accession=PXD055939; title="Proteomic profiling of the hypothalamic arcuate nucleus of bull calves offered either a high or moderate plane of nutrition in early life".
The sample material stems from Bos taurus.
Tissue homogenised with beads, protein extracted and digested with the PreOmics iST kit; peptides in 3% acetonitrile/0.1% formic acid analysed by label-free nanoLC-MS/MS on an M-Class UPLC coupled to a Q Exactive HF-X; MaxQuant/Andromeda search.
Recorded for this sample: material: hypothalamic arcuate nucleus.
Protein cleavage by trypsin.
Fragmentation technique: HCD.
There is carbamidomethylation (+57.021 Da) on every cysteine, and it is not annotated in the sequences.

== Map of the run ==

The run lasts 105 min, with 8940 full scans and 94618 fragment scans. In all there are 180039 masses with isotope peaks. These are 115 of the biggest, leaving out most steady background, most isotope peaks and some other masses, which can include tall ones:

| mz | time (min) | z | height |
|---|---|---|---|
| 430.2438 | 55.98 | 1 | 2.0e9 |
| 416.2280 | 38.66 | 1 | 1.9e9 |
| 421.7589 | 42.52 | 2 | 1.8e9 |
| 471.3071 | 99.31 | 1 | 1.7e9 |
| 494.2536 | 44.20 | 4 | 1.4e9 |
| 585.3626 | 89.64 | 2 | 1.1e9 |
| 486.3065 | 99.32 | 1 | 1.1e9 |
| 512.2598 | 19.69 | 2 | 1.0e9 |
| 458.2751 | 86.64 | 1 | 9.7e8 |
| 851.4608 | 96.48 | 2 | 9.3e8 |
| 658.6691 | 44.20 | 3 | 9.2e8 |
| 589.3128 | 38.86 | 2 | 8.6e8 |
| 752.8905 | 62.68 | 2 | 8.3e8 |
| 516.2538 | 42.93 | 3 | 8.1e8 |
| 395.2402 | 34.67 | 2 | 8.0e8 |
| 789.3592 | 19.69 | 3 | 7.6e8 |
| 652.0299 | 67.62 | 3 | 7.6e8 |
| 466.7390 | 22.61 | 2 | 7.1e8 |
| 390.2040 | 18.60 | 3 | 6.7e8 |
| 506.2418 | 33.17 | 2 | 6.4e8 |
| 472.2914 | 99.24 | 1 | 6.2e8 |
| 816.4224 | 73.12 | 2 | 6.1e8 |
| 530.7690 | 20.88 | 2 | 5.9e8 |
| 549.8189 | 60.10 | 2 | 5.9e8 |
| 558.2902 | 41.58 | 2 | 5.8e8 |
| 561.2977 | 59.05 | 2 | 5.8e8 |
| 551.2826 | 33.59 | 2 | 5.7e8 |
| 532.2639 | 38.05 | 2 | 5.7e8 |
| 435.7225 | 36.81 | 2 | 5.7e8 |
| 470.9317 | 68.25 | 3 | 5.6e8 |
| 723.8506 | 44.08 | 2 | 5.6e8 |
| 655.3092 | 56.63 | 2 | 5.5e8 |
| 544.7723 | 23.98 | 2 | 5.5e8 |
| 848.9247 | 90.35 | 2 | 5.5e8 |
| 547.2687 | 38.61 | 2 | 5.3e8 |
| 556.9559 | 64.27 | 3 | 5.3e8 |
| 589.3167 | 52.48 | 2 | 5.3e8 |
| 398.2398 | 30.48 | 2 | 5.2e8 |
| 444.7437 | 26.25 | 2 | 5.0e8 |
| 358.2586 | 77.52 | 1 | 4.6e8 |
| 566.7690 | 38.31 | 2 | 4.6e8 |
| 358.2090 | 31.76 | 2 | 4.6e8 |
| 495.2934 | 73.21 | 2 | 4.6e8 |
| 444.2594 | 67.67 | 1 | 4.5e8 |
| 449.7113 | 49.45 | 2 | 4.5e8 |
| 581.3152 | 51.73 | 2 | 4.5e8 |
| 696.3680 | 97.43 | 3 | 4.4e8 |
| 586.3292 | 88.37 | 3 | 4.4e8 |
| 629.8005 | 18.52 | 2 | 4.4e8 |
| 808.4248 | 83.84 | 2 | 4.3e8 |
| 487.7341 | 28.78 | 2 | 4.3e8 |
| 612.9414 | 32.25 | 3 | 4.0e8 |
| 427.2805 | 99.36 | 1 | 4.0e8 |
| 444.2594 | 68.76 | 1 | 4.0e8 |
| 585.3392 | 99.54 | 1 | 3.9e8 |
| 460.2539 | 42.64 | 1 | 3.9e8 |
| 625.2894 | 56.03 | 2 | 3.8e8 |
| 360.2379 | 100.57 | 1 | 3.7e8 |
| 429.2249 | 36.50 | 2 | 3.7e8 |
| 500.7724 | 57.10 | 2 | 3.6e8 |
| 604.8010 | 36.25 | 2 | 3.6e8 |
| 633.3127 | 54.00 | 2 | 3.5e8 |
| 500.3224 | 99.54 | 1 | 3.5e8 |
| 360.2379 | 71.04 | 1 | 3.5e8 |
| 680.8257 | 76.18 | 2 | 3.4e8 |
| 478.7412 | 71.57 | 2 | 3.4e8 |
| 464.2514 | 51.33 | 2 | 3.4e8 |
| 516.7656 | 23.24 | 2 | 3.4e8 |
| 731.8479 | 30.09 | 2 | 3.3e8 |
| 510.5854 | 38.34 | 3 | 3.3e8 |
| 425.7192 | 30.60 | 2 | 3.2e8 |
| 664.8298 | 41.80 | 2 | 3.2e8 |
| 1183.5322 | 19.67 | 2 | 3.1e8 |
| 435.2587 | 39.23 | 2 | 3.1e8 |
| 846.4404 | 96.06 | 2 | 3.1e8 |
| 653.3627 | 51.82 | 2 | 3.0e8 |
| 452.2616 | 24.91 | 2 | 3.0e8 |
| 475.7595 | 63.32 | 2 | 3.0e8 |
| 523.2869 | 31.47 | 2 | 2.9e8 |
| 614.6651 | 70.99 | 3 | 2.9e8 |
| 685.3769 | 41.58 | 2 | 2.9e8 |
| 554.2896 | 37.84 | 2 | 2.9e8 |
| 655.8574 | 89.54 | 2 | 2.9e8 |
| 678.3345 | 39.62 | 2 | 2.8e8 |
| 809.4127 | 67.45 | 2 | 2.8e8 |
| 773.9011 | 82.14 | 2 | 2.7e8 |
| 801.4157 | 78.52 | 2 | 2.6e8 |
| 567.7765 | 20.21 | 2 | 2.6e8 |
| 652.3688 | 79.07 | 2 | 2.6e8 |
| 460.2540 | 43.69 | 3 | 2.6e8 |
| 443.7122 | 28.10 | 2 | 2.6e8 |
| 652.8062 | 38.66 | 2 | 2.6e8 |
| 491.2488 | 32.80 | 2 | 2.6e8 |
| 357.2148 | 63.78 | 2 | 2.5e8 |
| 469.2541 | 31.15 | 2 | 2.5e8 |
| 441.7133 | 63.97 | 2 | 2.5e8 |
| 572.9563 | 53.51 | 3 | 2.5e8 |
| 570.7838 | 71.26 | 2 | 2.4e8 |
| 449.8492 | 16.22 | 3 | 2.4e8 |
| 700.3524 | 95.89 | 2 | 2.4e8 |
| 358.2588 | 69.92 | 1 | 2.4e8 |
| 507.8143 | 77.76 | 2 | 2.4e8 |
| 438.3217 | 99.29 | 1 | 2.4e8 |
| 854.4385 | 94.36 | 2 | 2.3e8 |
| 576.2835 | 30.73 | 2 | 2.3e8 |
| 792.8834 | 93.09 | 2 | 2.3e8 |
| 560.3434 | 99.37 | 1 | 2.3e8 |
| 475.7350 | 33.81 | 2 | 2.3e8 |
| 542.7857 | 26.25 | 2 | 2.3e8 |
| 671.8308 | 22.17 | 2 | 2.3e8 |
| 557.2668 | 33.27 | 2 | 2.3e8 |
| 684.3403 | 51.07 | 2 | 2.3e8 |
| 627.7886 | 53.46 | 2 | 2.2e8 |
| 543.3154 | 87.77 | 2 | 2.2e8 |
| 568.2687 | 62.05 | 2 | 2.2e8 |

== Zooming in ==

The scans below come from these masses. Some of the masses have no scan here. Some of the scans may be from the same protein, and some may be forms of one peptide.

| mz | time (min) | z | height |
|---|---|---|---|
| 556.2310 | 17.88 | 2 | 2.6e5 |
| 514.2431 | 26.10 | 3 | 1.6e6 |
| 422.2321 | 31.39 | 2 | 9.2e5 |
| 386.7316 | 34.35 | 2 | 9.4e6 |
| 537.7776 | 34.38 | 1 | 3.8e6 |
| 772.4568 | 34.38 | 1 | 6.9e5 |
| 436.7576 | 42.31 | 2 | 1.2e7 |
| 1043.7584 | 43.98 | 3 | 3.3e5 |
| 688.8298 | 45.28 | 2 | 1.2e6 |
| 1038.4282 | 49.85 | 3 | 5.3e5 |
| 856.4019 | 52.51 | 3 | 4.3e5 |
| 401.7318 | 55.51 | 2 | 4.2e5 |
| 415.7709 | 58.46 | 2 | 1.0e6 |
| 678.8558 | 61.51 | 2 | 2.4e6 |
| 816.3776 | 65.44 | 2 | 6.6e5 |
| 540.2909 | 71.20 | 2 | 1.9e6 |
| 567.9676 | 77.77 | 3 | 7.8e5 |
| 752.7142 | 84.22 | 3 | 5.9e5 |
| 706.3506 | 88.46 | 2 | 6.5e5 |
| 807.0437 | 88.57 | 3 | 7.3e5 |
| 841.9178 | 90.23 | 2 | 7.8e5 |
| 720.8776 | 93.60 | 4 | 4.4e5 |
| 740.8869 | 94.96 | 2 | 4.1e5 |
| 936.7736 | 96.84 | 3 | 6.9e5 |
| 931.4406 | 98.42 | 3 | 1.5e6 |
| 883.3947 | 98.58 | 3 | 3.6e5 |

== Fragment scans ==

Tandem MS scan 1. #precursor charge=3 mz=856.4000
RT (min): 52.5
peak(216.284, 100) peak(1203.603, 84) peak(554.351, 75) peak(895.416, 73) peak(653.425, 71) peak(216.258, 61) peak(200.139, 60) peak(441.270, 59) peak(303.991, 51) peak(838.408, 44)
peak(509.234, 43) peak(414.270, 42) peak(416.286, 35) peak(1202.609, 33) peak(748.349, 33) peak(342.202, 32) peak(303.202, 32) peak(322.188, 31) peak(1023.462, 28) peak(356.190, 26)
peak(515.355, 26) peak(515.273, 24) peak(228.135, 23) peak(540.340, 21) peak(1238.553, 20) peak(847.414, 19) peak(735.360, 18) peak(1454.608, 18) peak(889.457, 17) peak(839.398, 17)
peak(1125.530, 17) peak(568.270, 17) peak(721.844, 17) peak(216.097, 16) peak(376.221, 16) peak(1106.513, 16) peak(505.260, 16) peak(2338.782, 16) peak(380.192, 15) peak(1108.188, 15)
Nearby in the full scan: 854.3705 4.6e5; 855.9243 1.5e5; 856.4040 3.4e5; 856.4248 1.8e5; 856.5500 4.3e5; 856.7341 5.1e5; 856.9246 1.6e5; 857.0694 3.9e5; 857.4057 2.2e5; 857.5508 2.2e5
Putative IDs:
#1 NLQTEQASLQSENTQFENETQK [90%]
Peak annotations: a2 200.139 | b2 228.135 | b3 356.190 | y3 376.221 | y4 505.260 | b5-H2O 568.270 | y6 748.349 | y14-H2O^2 839.398 | y7 895.416 | y8 1023.462 | y19^2 1106.513 | y10 1238.553

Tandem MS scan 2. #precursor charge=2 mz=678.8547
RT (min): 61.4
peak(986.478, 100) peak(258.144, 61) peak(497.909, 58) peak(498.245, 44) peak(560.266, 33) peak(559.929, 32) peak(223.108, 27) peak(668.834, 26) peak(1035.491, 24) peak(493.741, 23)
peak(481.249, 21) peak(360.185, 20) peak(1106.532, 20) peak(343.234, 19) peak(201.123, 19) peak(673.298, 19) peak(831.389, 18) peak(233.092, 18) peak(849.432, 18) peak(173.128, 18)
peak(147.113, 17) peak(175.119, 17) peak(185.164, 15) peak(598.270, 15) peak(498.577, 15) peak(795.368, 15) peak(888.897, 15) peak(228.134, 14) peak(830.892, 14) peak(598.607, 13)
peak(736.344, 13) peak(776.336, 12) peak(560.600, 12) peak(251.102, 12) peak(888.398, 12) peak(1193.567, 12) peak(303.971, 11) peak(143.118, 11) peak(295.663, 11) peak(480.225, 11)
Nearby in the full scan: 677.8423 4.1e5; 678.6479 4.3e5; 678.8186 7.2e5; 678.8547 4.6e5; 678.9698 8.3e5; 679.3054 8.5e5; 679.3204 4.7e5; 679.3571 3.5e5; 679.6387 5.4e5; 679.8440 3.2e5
Putative IDs:
#1 SLGIPLGQDAEEK [90%]
Peak annotations: y1 147.113 | a2 173.128 | b2 201.123 | b3 258.144 | y9^2 493.741 | y7 776.336 | y9 986.478 | b12-NH3 1193.567
Probably mixed in: YSAGELQQMMAK [z=2] - b2 251.102 | y6 736.344 | y7 849.432 | y9 1035.491 | y10 1106.532

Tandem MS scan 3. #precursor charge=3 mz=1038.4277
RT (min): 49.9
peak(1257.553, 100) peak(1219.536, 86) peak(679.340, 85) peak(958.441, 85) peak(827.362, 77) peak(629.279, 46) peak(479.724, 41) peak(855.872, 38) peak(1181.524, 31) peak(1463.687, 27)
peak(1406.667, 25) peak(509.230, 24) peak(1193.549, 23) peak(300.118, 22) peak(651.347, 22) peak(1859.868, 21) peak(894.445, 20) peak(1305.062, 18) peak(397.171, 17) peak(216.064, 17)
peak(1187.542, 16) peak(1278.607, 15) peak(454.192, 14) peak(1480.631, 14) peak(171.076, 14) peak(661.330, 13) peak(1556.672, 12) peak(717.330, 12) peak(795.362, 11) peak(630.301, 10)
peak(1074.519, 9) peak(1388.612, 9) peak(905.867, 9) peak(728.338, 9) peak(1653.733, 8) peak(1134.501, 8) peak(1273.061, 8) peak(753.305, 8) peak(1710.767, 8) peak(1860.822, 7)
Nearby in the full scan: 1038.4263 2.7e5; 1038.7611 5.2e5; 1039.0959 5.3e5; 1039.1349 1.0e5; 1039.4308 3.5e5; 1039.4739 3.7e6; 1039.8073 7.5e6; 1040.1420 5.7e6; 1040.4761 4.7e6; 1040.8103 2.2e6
Putative IDs:
#1 GTGCEPEETVM[+15.9949]IGDDCRDDVGGAQNAGMR [35%]
#2 GTGCEPEETVMIGDDCRDDVGGAQNAGM[+15.9949]R [20%]
#3 none of these [45%]
Peak annotations, assuming the first: y24-CH4SO^2 1273.061 | y24^2 1305.062

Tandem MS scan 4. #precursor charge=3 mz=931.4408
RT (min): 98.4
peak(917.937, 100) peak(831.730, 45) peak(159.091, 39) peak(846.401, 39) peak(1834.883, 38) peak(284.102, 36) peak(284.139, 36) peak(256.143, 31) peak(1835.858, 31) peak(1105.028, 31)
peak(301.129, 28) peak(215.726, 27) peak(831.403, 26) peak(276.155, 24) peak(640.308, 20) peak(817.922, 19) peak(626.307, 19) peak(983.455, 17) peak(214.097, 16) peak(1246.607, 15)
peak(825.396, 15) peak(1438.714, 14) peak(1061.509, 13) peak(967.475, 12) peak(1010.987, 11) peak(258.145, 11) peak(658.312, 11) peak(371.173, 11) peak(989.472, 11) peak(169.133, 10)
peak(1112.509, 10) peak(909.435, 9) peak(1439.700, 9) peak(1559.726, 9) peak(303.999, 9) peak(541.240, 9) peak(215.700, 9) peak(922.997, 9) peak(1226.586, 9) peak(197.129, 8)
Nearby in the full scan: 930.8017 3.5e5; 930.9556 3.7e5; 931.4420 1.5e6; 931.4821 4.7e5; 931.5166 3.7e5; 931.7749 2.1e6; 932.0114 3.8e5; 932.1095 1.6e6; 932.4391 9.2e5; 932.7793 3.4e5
Putative IDs:
#1 WNPWSTSVPYTTFIEHPMAGVDEK [90%]
Peak annotations: immonium W 159.091 | internal VP-CO 169.133 | internal VP 197.129 | internal PW-CO 256.143 | y2-H2O 258.145 | y2 276.155 | b2-NH3 284.102 | internal PW 284.139 | b2 301.129 | internal PWS 371.173 | y22^3 831.403 | y22^3+i 831.730 | y8 846.401 | y16-NH3^2 909.435 | y16^2 917.937 | y17^2 967.475 | y9 983.455 | y18^2 1010.987 | y19^2 1061.509 | y20^2 1105.028 | y10 1112.509 | y22^2 1246.607 | y16 1834.883

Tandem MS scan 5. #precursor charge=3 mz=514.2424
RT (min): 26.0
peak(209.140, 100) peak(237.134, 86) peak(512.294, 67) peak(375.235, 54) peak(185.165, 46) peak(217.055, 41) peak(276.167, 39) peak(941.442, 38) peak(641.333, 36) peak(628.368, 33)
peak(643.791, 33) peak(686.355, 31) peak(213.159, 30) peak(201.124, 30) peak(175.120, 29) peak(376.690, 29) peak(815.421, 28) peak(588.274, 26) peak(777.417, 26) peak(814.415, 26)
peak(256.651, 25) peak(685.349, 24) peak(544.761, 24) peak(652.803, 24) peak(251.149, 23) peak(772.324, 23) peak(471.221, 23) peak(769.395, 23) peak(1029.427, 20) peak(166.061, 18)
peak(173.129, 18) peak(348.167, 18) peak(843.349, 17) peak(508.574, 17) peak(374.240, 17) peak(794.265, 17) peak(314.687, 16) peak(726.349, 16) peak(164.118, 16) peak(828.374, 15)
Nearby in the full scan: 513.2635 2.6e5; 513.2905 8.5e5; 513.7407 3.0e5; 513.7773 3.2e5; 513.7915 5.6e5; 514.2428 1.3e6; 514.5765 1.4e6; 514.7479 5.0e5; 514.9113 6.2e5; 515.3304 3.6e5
Putative IDs:
#1 HVESFGDQEHVTR [99%]
Peak annotations: internal VT-CO 173.129 | y1 175.120 | internal VT 201.124 | a2 209.140 | b2 237.134 | y4^2 256.651 | y2 276.167 | b3-H2O 348.167 | y3 375.235 | y6-NH3^2 376.690 | y8^2 471.221 | precursor-NH3^3 508.574 | y4 512.294 | y9^2 544.761 | y10^2 588.274 | y5 641.333 | y11-H2O^2 643.791 | y11^2 652.803 | y6 769.395 | b7 772.324 | y8 941.442 | b9 1029.427

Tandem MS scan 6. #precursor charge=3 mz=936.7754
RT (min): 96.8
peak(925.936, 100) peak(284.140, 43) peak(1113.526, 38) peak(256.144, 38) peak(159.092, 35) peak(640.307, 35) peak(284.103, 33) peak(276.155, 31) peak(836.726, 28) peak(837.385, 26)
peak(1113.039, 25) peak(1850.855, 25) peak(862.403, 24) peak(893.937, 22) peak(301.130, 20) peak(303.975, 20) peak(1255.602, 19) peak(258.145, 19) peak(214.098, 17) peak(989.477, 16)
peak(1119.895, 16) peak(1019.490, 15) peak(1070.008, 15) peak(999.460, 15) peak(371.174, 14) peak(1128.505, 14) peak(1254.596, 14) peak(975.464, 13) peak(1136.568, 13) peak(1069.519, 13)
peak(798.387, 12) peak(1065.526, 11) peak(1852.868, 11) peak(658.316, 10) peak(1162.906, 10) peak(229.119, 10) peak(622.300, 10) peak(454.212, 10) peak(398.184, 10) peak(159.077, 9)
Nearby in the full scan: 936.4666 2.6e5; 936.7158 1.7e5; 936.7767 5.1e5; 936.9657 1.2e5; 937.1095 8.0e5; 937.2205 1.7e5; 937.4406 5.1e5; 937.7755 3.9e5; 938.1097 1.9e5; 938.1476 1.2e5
Against scan 4, this peptide measures about 16.00 Da heavier. The peaks in common include that scan's b2 and y2. Shifted by that mass, divided by the ion's charge: scan 4's y8 to 862.403, y9 to 999.460, y10 to 1128.505, y16 to 1850.855, y16^2 to 925.936.
Putative IDs:
#1 WNPWSTSVPYTTFIEHPM[+15.9949]AGVDEK [90%]
Peak annotations: immonium W 159.092 | internal PW-CO 256.144 | y2-H2O 258.145 | y2 276.155 | b2-NH3 284.103 | internal PW 284.140 | b2 301.130 | internal PWS 371.174 | b3 398.184 | y8 862.403 | y16-CH4SO^2 893.937 | y16^2 925.936 | y17^2 975.464 | y9 999.460 | y19^2 1069.519 | y20^2 1113.039 | y10 1128.505 | y22^2 1254.596 | y16 1850.855

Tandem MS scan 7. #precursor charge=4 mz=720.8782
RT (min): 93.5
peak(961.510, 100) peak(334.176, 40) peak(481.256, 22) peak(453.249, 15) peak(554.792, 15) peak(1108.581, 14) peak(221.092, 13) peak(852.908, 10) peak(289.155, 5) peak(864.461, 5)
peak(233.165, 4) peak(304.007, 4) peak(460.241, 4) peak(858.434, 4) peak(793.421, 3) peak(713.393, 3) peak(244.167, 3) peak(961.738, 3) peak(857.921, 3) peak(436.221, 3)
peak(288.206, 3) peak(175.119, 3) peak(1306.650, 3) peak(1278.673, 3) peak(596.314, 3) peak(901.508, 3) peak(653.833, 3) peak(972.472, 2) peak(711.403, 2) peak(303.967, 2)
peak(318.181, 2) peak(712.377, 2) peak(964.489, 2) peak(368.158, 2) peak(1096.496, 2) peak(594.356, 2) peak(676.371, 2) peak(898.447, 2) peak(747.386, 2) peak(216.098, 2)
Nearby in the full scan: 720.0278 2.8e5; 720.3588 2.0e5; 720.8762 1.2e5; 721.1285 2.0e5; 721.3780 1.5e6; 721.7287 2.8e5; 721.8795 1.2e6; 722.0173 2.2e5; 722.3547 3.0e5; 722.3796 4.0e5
Putative IDs:
#1 QVAVAELLENVGQVNEHDGGVQPGPVPK [60%]
#2 none of these [40%]
Peak annotations: y2 244.167 | y6 594.356 | b7 711.403 | y17^2 857.921 | y18-H2O^2 898.447 | y19^2 964.489
Probably mixed in: YGLFPANYVELR [z=2] - y1 175.119 | b2 221.092 | y2 288.206 | b3 334.176 | y6 793.421 | y7 864.461 | y8 961.510 | y9 1108.581

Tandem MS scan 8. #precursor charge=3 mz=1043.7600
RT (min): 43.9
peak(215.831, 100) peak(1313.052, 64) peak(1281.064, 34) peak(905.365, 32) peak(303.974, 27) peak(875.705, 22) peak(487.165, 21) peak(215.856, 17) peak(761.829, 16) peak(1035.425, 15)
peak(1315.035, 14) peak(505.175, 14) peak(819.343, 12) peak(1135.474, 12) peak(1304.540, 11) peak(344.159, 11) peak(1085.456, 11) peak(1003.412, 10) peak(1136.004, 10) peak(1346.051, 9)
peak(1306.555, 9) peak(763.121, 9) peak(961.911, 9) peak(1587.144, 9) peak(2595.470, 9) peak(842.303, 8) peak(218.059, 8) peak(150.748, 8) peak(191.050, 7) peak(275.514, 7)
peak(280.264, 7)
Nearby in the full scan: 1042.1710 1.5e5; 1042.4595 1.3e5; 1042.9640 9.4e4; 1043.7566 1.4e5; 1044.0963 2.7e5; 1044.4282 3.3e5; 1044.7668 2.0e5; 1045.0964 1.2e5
Putative IDs:
#1 GTGCEPEETVM[+15.9949]IGDDCRDDVGGAQNAGM[+15.9949]R [90%]
Peak annotations: b5-H2O 487.165 | b5 505.175 | y14^2 761.829 | y15^2 819.343 | b8-H2O 842.303 | y17^2 905.365 | y18^2 961.911 | y19^2 1035.425 | y21^2 1135.474 | y24-NH3^2 1304.540 | y24^2 1313.052

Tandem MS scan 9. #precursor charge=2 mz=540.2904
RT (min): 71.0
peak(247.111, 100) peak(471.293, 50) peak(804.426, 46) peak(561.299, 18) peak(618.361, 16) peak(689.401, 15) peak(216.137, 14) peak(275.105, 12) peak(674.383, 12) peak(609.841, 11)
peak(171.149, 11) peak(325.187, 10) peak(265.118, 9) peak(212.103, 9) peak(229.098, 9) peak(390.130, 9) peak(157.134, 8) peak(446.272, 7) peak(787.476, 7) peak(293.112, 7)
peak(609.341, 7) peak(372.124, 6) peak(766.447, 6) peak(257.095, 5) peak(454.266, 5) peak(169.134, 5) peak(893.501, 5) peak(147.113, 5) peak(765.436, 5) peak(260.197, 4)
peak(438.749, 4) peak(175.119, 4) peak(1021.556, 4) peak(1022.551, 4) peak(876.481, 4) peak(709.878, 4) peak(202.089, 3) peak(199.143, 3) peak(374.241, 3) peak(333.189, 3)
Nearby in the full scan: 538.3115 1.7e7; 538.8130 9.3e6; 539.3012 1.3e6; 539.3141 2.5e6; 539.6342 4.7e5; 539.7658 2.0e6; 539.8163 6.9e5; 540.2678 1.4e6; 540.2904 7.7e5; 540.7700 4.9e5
Putative IDs:
#1 EYLIDLASR [99%]
Peak annotations: y1 175.119 | a2 265.118 | b2-H2O 275.105 | b2 293.112 | y3 333.189 | y4 446.272 | y5 561.299 | y6 674.383

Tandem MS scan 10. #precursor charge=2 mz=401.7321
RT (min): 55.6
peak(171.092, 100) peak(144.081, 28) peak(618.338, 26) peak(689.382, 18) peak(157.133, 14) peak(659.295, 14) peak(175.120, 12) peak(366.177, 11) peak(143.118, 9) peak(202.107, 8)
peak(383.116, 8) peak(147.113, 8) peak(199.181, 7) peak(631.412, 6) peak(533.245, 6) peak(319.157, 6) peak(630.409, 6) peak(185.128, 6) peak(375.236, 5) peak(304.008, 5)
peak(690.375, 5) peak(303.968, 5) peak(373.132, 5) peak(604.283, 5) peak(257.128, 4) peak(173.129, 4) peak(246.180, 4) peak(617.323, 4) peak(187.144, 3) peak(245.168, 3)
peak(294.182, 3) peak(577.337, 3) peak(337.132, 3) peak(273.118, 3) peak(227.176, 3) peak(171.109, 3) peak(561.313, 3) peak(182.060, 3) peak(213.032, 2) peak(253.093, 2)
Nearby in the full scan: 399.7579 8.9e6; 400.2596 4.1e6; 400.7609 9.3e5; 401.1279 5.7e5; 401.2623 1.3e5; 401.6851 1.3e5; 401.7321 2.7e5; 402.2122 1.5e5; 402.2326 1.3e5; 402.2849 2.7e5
Putative IDs:
#1 LAGWLSR [98%]
Peak annotations: a2 157.133 | y1 175.120 | b2 185.128 | y3 375.236 | y4 561.313 | y5 618.338 | y6 689.382

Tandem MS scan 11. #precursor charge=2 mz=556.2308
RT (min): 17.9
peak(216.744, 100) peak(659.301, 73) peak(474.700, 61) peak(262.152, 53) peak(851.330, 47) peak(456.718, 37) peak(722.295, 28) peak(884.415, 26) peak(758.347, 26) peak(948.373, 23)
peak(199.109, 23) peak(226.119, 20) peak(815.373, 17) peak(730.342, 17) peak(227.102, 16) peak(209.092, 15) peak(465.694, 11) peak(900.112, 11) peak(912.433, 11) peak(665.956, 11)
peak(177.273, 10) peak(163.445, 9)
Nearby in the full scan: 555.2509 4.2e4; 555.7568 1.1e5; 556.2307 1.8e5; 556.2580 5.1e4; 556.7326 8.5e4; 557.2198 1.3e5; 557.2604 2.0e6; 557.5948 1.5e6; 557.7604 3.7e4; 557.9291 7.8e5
Putative IDs:
#1 YPEEDTDSR [99%]
Peak annotations: y2 262.152 | y8-H2O^2 465.694 | y8^2 474.700 | y6 722.295 | y7 851.330 | y8 948.373

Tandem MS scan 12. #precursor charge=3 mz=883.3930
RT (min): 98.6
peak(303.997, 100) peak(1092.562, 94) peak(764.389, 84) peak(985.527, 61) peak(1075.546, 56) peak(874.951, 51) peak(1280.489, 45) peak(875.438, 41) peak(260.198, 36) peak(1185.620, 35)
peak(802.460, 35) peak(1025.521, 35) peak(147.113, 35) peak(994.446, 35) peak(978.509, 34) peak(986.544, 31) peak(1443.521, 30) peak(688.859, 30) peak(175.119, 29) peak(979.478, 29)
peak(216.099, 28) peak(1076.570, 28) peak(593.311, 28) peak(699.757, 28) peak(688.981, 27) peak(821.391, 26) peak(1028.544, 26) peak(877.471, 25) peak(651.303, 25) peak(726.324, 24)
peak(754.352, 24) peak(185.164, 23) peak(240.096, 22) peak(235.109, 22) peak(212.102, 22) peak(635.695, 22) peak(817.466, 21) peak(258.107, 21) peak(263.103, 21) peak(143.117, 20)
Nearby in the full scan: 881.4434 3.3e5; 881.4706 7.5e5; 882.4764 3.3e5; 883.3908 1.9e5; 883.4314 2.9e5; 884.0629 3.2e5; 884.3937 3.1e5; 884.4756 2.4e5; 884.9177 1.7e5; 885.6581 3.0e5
Putative IDs:
#1 DFQFGHM[+15.9949]DGNDYINTLLM[+15.9949]DELK [90%]
Peak annotations: y1 147.113 | a2 235.109 | y2 260.198 | b2 263.103 | y5 651.303 | y6 764.389 | y7 877.471 | y9 1092.562 | b12 1443.521

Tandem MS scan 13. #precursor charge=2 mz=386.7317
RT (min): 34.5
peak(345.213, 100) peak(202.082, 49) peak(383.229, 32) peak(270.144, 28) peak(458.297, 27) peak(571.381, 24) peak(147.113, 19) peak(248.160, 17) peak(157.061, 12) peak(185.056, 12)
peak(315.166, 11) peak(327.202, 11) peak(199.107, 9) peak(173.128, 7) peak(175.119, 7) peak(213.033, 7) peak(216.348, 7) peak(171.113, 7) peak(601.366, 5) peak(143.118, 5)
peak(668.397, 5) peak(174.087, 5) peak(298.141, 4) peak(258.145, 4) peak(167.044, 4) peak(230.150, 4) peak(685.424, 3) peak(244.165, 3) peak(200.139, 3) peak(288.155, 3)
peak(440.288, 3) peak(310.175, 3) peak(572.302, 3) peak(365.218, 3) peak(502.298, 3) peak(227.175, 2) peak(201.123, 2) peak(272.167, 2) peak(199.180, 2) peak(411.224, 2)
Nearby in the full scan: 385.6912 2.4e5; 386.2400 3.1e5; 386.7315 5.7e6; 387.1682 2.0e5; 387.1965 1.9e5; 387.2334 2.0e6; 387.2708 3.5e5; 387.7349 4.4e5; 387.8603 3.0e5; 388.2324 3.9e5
Putative IDs:
#1 SNLLPTK [99%]
Peak annotations: y1 147.113 | internal PT-CO 171.113 | a2 174.087 | b2-NH3 185.056 | internal PT 199.107 | internal LL-CO 199.180 | b2 202.082 | internal LL 227.175 | y2-H2O 230.150 | y2 248.160 | b3-NH3 298.141 | b3 315.166 | y3-H2O 327.202 | y3 345.213 | b4-NH3 411.224 | y4-H2O 440.288 | y4 458.297 | y5 571.381 | y6-NH3 668.397 | y6 685.424

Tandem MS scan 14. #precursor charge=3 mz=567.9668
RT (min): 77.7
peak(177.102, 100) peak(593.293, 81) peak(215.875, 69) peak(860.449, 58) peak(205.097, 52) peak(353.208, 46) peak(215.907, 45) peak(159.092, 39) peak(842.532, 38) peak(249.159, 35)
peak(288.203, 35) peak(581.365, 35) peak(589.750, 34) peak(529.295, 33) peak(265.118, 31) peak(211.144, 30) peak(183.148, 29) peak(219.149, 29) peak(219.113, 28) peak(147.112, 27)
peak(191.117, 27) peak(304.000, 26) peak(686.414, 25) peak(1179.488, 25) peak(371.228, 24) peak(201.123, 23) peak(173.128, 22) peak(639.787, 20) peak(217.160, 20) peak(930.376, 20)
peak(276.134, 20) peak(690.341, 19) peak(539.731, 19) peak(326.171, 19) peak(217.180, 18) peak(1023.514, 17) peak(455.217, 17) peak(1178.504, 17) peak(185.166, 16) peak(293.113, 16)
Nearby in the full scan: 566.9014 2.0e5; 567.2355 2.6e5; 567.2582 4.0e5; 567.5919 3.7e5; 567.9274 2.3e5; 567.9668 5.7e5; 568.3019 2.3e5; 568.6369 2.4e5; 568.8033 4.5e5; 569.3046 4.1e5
Putative IDs:
#1 KLEPIWNEVGLEM[+15.9949]K [90%]
Peak annotations: y1 147.112 | immonium W 159.092 | b3 371.228 | y5-CH4SO 529.295 | b5 581.365 | y5 593.293

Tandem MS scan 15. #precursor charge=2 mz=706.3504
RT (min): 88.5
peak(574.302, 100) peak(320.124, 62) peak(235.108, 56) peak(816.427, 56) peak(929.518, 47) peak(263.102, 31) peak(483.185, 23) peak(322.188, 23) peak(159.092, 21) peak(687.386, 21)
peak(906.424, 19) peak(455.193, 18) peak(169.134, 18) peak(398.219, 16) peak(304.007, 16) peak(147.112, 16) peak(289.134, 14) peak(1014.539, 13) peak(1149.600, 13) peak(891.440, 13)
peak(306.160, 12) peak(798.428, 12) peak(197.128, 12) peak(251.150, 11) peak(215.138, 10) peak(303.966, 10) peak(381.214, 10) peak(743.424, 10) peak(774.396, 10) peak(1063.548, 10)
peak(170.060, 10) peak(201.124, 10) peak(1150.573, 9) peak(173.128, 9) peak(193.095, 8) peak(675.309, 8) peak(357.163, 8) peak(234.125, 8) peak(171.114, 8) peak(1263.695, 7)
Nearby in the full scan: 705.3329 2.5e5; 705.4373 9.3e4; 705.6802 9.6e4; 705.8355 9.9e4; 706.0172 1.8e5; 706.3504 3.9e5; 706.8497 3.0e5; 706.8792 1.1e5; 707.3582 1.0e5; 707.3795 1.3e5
Putative IDs:
#1 DFGYIEIPCVAK [99%]
Peak annotations: y1 147.112 | internal VA 171.114 | y2-NH3 201.124 | a2 235.108 | b2 263.102 | b3 320.124 | a4 455.193 | b4 483.185 | y5 574.302 | y6 687.386 | y7 816.427 | y8 929.518 | y10 1149.600

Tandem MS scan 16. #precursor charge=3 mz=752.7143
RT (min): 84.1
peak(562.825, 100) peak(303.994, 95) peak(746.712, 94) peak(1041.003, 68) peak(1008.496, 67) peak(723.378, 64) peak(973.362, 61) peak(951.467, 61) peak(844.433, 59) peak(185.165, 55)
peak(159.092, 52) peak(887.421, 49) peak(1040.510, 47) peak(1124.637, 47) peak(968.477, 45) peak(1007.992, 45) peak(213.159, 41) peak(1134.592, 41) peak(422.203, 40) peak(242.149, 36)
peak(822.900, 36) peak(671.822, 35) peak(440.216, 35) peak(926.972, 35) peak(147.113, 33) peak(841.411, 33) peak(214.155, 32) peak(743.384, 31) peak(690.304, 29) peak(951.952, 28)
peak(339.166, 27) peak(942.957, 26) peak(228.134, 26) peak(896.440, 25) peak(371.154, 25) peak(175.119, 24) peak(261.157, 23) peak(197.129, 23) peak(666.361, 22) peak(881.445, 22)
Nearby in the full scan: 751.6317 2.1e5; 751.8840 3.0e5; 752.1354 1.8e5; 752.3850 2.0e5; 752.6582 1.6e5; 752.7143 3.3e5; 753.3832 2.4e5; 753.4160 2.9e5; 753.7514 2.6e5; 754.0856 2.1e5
Putative IDs:
#1 QLLQEAEEWREQVNELNK [90%]
Peak annotations: y1 147.113 | immonium W 159.092 | a2 214.155 | b2 242.149 | y2 261.157 | precursor-H2O^3 746.712 | y13^2 822.900 | y14^2 887.421 | y16^2 1007.992 | y16^2+i 1008.496

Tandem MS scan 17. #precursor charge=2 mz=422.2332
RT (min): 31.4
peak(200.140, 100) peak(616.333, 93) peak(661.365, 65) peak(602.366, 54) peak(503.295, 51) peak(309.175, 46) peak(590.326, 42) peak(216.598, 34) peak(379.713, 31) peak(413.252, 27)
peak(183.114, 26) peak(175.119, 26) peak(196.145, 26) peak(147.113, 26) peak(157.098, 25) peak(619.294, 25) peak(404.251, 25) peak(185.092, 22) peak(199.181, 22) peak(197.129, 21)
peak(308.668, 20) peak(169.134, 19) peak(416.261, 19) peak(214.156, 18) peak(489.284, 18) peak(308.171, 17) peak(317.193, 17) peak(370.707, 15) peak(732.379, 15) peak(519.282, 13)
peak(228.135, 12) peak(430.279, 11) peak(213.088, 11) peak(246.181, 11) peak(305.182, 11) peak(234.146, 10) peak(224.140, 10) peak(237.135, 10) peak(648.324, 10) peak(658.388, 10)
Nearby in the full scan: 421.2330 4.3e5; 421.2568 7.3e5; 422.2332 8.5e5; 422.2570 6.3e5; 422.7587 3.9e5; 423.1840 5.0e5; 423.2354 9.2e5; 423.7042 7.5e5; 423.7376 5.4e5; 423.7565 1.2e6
Putative IDs:
#1 NLPDVSAK [99%]
Peak annotations: y1 147.113 | a2 200.140 | b2 228.135 | y3 305.182 | y6^2 308.668 | y4 404.251 | y5 519.282 | y6 616.333

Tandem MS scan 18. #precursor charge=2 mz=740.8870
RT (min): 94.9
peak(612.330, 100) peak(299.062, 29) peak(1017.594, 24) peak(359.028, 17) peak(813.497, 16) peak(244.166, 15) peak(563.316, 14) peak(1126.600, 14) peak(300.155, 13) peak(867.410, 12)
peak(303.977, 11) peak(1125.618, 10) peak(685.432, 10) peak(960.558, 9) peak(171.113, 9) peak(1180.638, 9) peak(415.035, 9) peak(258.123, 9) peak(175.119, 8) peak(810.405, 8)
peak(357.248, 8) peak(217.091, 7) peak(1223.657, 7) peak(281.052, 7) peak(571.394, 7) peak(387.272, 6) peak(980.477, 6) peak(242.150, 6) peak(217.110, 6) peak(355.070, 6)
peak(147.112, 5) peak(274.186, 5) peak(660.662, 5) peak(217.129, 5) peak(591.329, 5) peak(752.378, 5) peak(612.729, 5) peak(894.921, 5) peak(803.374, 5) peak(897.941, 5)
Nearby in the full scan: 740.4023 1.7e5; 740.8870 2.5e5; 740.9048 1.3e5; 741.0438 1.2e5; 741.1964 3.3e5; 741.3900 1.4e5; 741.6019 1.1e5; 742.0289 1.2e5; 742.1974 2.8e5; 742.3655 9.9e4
Putative IDs:
#1 AWPPILDTDDLPK [99%]
Peak annotations: y1 147.112 | y2 244.166 | b2 258.123 | y3 357.248 | y11^2 612.330 | y7 803.374 | y10 1126.600 | y11 1223.657
Probably mixed in: LGEYGFQNALIVR [z=2] - b2 171.113 | y1 175.119 | y2 274.186 | b3 300.155 | y3 387.272 | y5 571.394 | y6 685.432 | y7 813.497 | y8 960.558

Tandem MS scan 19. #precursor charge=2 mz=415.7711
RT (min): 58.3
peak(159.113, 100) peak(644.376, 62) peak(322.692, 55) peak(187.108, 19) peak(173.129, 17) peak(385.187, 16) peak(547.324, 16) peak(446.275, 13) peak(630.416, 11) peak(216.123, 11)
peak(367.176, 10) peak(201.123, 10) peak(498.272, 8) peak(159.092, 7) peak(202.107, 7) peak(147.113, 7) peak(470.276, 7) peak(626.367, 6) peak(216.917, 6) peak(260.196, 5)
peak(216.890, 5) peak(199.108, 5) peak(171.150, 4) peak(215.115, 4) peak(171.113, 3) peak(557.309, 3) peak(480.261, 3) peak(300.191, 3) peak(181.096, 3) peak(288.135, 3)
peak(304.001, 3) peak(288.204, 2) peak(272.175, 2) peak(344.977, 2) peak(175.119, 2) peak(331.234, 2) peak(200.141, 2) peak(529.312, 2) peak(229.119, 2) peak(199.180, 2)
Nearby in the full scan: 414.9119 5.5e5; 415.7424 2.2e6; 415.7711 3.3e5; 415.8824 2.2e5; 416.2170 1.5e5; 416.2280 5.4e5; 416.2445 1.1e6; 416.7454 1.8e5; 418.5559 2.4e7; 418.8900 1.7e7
Putative IDs: unknown

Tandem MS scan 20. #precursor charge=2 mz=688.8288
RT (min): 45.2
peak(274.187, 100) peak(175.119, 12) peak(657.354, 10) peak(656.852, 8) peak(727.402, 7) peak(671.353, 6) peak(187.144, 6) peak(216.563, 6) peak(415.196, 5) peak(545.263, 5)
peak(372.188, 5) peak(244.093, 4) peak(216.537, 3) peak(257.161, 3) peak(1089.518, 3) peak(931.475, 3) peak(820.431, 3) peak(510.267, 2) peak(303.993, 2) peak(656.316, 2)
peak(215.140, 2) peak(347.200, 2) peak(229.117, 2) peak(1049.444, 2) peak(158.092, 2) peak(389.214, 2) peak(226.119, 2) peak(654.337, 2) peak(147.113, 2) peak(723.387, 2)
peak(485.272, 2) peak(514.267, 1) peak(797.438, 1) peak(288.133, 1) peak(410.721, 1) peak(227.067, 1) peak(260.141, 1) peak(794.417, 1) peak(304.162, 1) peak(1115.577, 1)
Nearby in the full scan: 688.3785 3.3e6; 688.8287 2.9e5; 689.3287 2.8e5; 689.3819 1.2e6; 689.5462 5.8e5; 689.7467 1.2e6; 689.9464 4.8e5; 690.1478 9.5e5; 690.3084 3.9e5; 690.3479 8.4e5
Putative IDs:
#1 TWPGTVDTDTAGR [60%]
#2 none of these [40%]
Peak annotations: y1-NH3 158.092 | y1 175.119 | a2 260.141 | b2 288.133 | y11^2 545.263 | y11 1089.518

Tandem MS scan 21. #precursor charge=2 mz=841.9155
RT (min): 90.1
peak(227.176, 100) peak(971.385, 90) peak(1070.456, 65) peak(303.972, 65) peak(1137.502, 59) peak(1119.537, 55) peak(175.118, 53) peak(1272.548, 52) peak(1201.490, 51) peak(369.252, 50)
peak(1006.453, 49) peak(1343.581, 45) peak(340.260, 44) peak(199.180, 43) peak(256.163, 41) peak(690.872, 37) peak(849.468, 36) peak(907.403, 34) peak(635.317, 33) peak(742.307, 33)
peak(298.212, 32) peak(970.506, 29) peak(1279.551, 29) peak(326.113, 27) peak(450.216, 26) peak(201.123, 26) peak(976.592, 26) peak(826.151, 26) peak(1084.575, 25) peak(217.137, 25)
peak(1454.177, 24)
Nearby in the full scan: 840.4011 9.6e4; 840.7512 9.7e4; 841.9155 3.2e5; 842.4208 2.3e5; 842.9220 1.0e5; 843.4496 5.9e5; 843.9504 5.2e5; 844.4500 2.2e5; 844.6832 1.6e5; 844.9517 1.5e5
Putative IDs:
#1 LLLAAMVNDYEQM[+15.9949]R [99%]
Peak annotations: y1 175.118 | a2 199.180 | b2 227.176 | internal LAA 256.163 | internal LLA 298.212 | b3 340.260 | internal LLAA 369.252 | y3 450.216 | y5 742.307 | y7 971.385 | y8-CH4SO 1006.453 | y8 1070.456 | y9-CH4SO 1137.502 | y9 1201.490 | y10 1272.548 | y11 1343.581

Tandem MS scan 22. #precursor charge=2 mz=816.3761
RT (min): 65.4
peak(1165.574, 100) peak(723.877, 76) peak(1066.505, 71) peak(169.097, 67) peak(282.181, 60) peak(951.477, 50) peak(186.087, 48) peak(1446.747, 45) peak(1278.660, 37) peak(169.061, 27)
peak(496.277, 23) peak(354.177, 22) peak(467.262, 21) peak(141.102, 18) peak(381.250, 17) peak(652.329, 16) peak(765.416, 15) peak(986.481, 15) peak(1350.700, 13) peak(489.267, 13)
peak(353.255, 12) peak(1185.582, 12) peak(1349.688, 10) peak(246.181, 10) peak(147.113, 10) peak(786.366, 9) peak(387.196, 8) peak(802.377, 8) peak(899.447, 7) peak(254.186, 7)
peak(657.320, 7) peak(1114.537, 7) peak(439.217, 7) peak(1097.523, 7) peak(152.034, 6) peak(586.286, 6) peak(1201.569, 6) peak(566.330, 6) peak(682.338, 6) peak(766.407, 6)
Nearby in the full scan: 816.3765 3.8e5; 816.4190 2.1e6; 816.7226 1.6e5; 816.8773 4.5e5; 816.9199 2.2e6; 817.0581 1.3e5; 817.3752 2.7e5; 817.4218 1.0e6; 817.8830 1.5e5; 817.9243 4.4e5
Putative IDs:
#1 ESTEAQSLEAFYEK [90%]
Peak annotations: y1 147.113 | y3 439.217 | y4 586.286 | y5 657.320 | y6 786.366 | y7 899.447 | y8 986.481 | y9-NH3 1097.523 | y9 1114.537 | y10 1185.582
Probably mixed in: GQPAIVDGELYNEVK [z=2] - b2 186.087 | y2 246.181 | b4 354.177 | b5 467.262 | y4 489.267 | b6 566.330 | y5 652.329 | y6 765.416 | y8 951.477 | y9 1066.505 | y10 1165.574 | y11 1278.660 | y12 1349.688 | y13 1446.747

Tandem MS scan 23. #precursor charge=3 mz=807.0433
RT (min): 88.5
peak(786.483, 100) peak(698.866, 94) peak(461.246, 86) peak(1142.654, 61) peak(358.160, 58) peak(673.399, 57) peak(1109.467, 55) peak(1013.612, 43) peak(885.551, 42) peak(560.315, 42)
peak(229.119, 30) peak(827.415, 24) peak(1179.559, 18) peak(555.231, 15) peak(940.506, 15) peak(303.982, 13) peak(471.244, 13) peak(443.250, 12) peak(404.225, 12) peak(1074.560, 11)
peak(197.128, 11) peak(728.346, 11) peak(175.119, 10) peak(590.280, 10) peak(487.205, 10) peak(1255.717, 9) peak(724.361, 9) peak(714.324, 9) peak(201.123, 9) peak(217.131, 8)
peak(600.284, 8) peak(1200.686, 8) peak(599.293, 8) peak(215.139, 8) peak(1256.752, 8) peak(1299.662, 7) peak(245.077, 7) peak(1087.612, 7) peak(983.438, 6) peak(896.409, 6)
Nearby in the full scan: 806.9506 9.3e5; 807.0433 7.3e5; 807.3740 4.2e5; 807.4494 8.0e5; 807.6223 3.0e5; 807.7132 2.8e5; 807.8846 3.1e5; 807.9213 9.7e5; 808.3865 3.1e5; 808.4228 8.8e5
Putative IDs:
#1 HSTGIDIGDSLTIPDEFTEDEK [60%]
#2 none of these [40%]
Peak annotations: y9^2 555.231 | b12-H2O^2 590.280 | b12^2 599.293 | b7 724.361 | b9 896.409 | b10 983.438 | y9 1109.467 | b12-H2O 1179.559
Probably mixed in: LDEIEQVILVGGATR [z=2] - y1 175.119 | b2 229.119 | b3 358.160 | y4 404.225 | y5 461.246 | b4 471.244 | y6 560.315 | b5 600.284 | y7 673.399 | b6 728.346 | y8 786.483 | b7 827.415 | y9 885.551 | y10 1013.612 | y11 1142.654

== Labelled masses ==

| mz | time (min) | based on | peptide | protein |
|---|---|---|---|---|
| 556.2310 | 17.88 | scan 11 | YPEEDTDSR | KHK |
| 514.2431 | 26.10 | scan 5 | HVESFGDQEHVTR | LRPAP1 |
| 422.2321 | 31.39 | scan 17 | NLPDVSAK | KHK |
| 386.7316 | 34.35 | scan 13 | SNLLPTK | CRSP1 |
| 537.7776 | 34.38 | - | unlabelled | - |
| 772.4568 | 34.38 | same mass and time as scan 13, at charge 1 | SNLLPTK | CRSP1 |
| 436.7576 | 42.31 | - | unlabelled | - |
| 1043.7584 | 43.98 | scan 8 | GTGCEPEETVM[+15.9949]IGDDCRDDVGGAQNAGM[+15.9949]R | HDHD2 |
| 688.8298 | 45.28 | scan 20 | TWPGTVDTDTAGR (uncertain) | SAFB2, if the peptide is right |
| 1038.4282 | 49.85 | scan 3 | GTGCEPEETVM[+15.9949]IGDDCRDDVGGAQNAGMR (only a guess) | HDHD2, if the peptide is right |
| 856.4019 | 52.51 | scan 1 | NLQTEQASLQSENTQFENETQK | CTAGE5 |
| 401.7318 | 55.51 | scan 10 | LAGWLSR | CRSP1 |
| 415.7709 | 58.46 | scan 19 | unlabelled | - |
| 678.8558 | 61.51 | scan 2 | SLGIPLGQDAEEK | SLC25A24 |
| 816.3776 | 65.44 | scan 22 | ESTEAQSLEAFYEK | a variant or close relative of CTAGE5 |
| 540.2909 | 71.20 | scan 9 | EYLIDLASR | WFS1 |
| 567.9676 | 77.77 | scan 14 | KLEPIWNEVGLEM[+15.9949]K | TMX3 |
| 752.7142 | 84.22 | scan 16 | QLLQEAEEWREQVNELNK | CTAGE5 |
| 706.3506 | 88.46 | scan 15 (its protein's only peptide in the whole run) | DFGYIEIPCVAK | PPCDC (rests on one peptide) |
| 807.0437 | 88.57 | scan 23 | HSTGIDIGDSLTIPDEFTEDEK (uncertain) | SLC25A24, if the peptide is right |
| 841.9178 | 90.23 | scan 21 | LLLAAMVNDYEQM[+15.9949]R | CRSP1 |
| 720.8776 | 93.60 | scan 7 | QVAVAELLENVGQVNEHDGGVQPGPVPK (uncertain) | WFS1, if the peptide is right |
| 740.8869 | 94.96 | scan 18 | AWPPILDTDDLPK | DIP2C |
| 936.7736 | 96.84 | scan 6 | WNPWSTSVPYTTFIEHPM[+15.9949]AGVDEK | TPRG1L |
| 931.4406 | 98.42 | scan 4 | WNPWSTSVPYTTFIEHPMAGVDEK | TPRG1L |
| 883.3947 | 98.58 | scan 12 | DFQFGHM[+15.9949]DGNDYINTLLM[+15.9949]DELK | TMX3 |

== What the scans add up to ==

- Scans 1, 16 and 22: 3 peptides of CTAGE family, member 5 (CTAGE5, Q0VCY9) or of its close relatives.
- Scans 10, 13 and 21: 3 peptides of Calcitonin receptor-stimulating peptide 1 (CRSP1, Q75V95). These scans cover residues 48-61, 91-97 and 104-110 of its 125 residues.
- Scans 11 and 17: 2 peptides of Ketohexokinase (Fructokinase) (KHK, Q0II75). These scans cover residues 23-31 and 161-168 of its 343 residues.
- Scans 12 and 14: 2 peptides of Protein disulfide-isomerase TMX3 (TMX3, A0AAF6DLF6). These scans cover residues 58-71 and 291-312 of its 461 residues.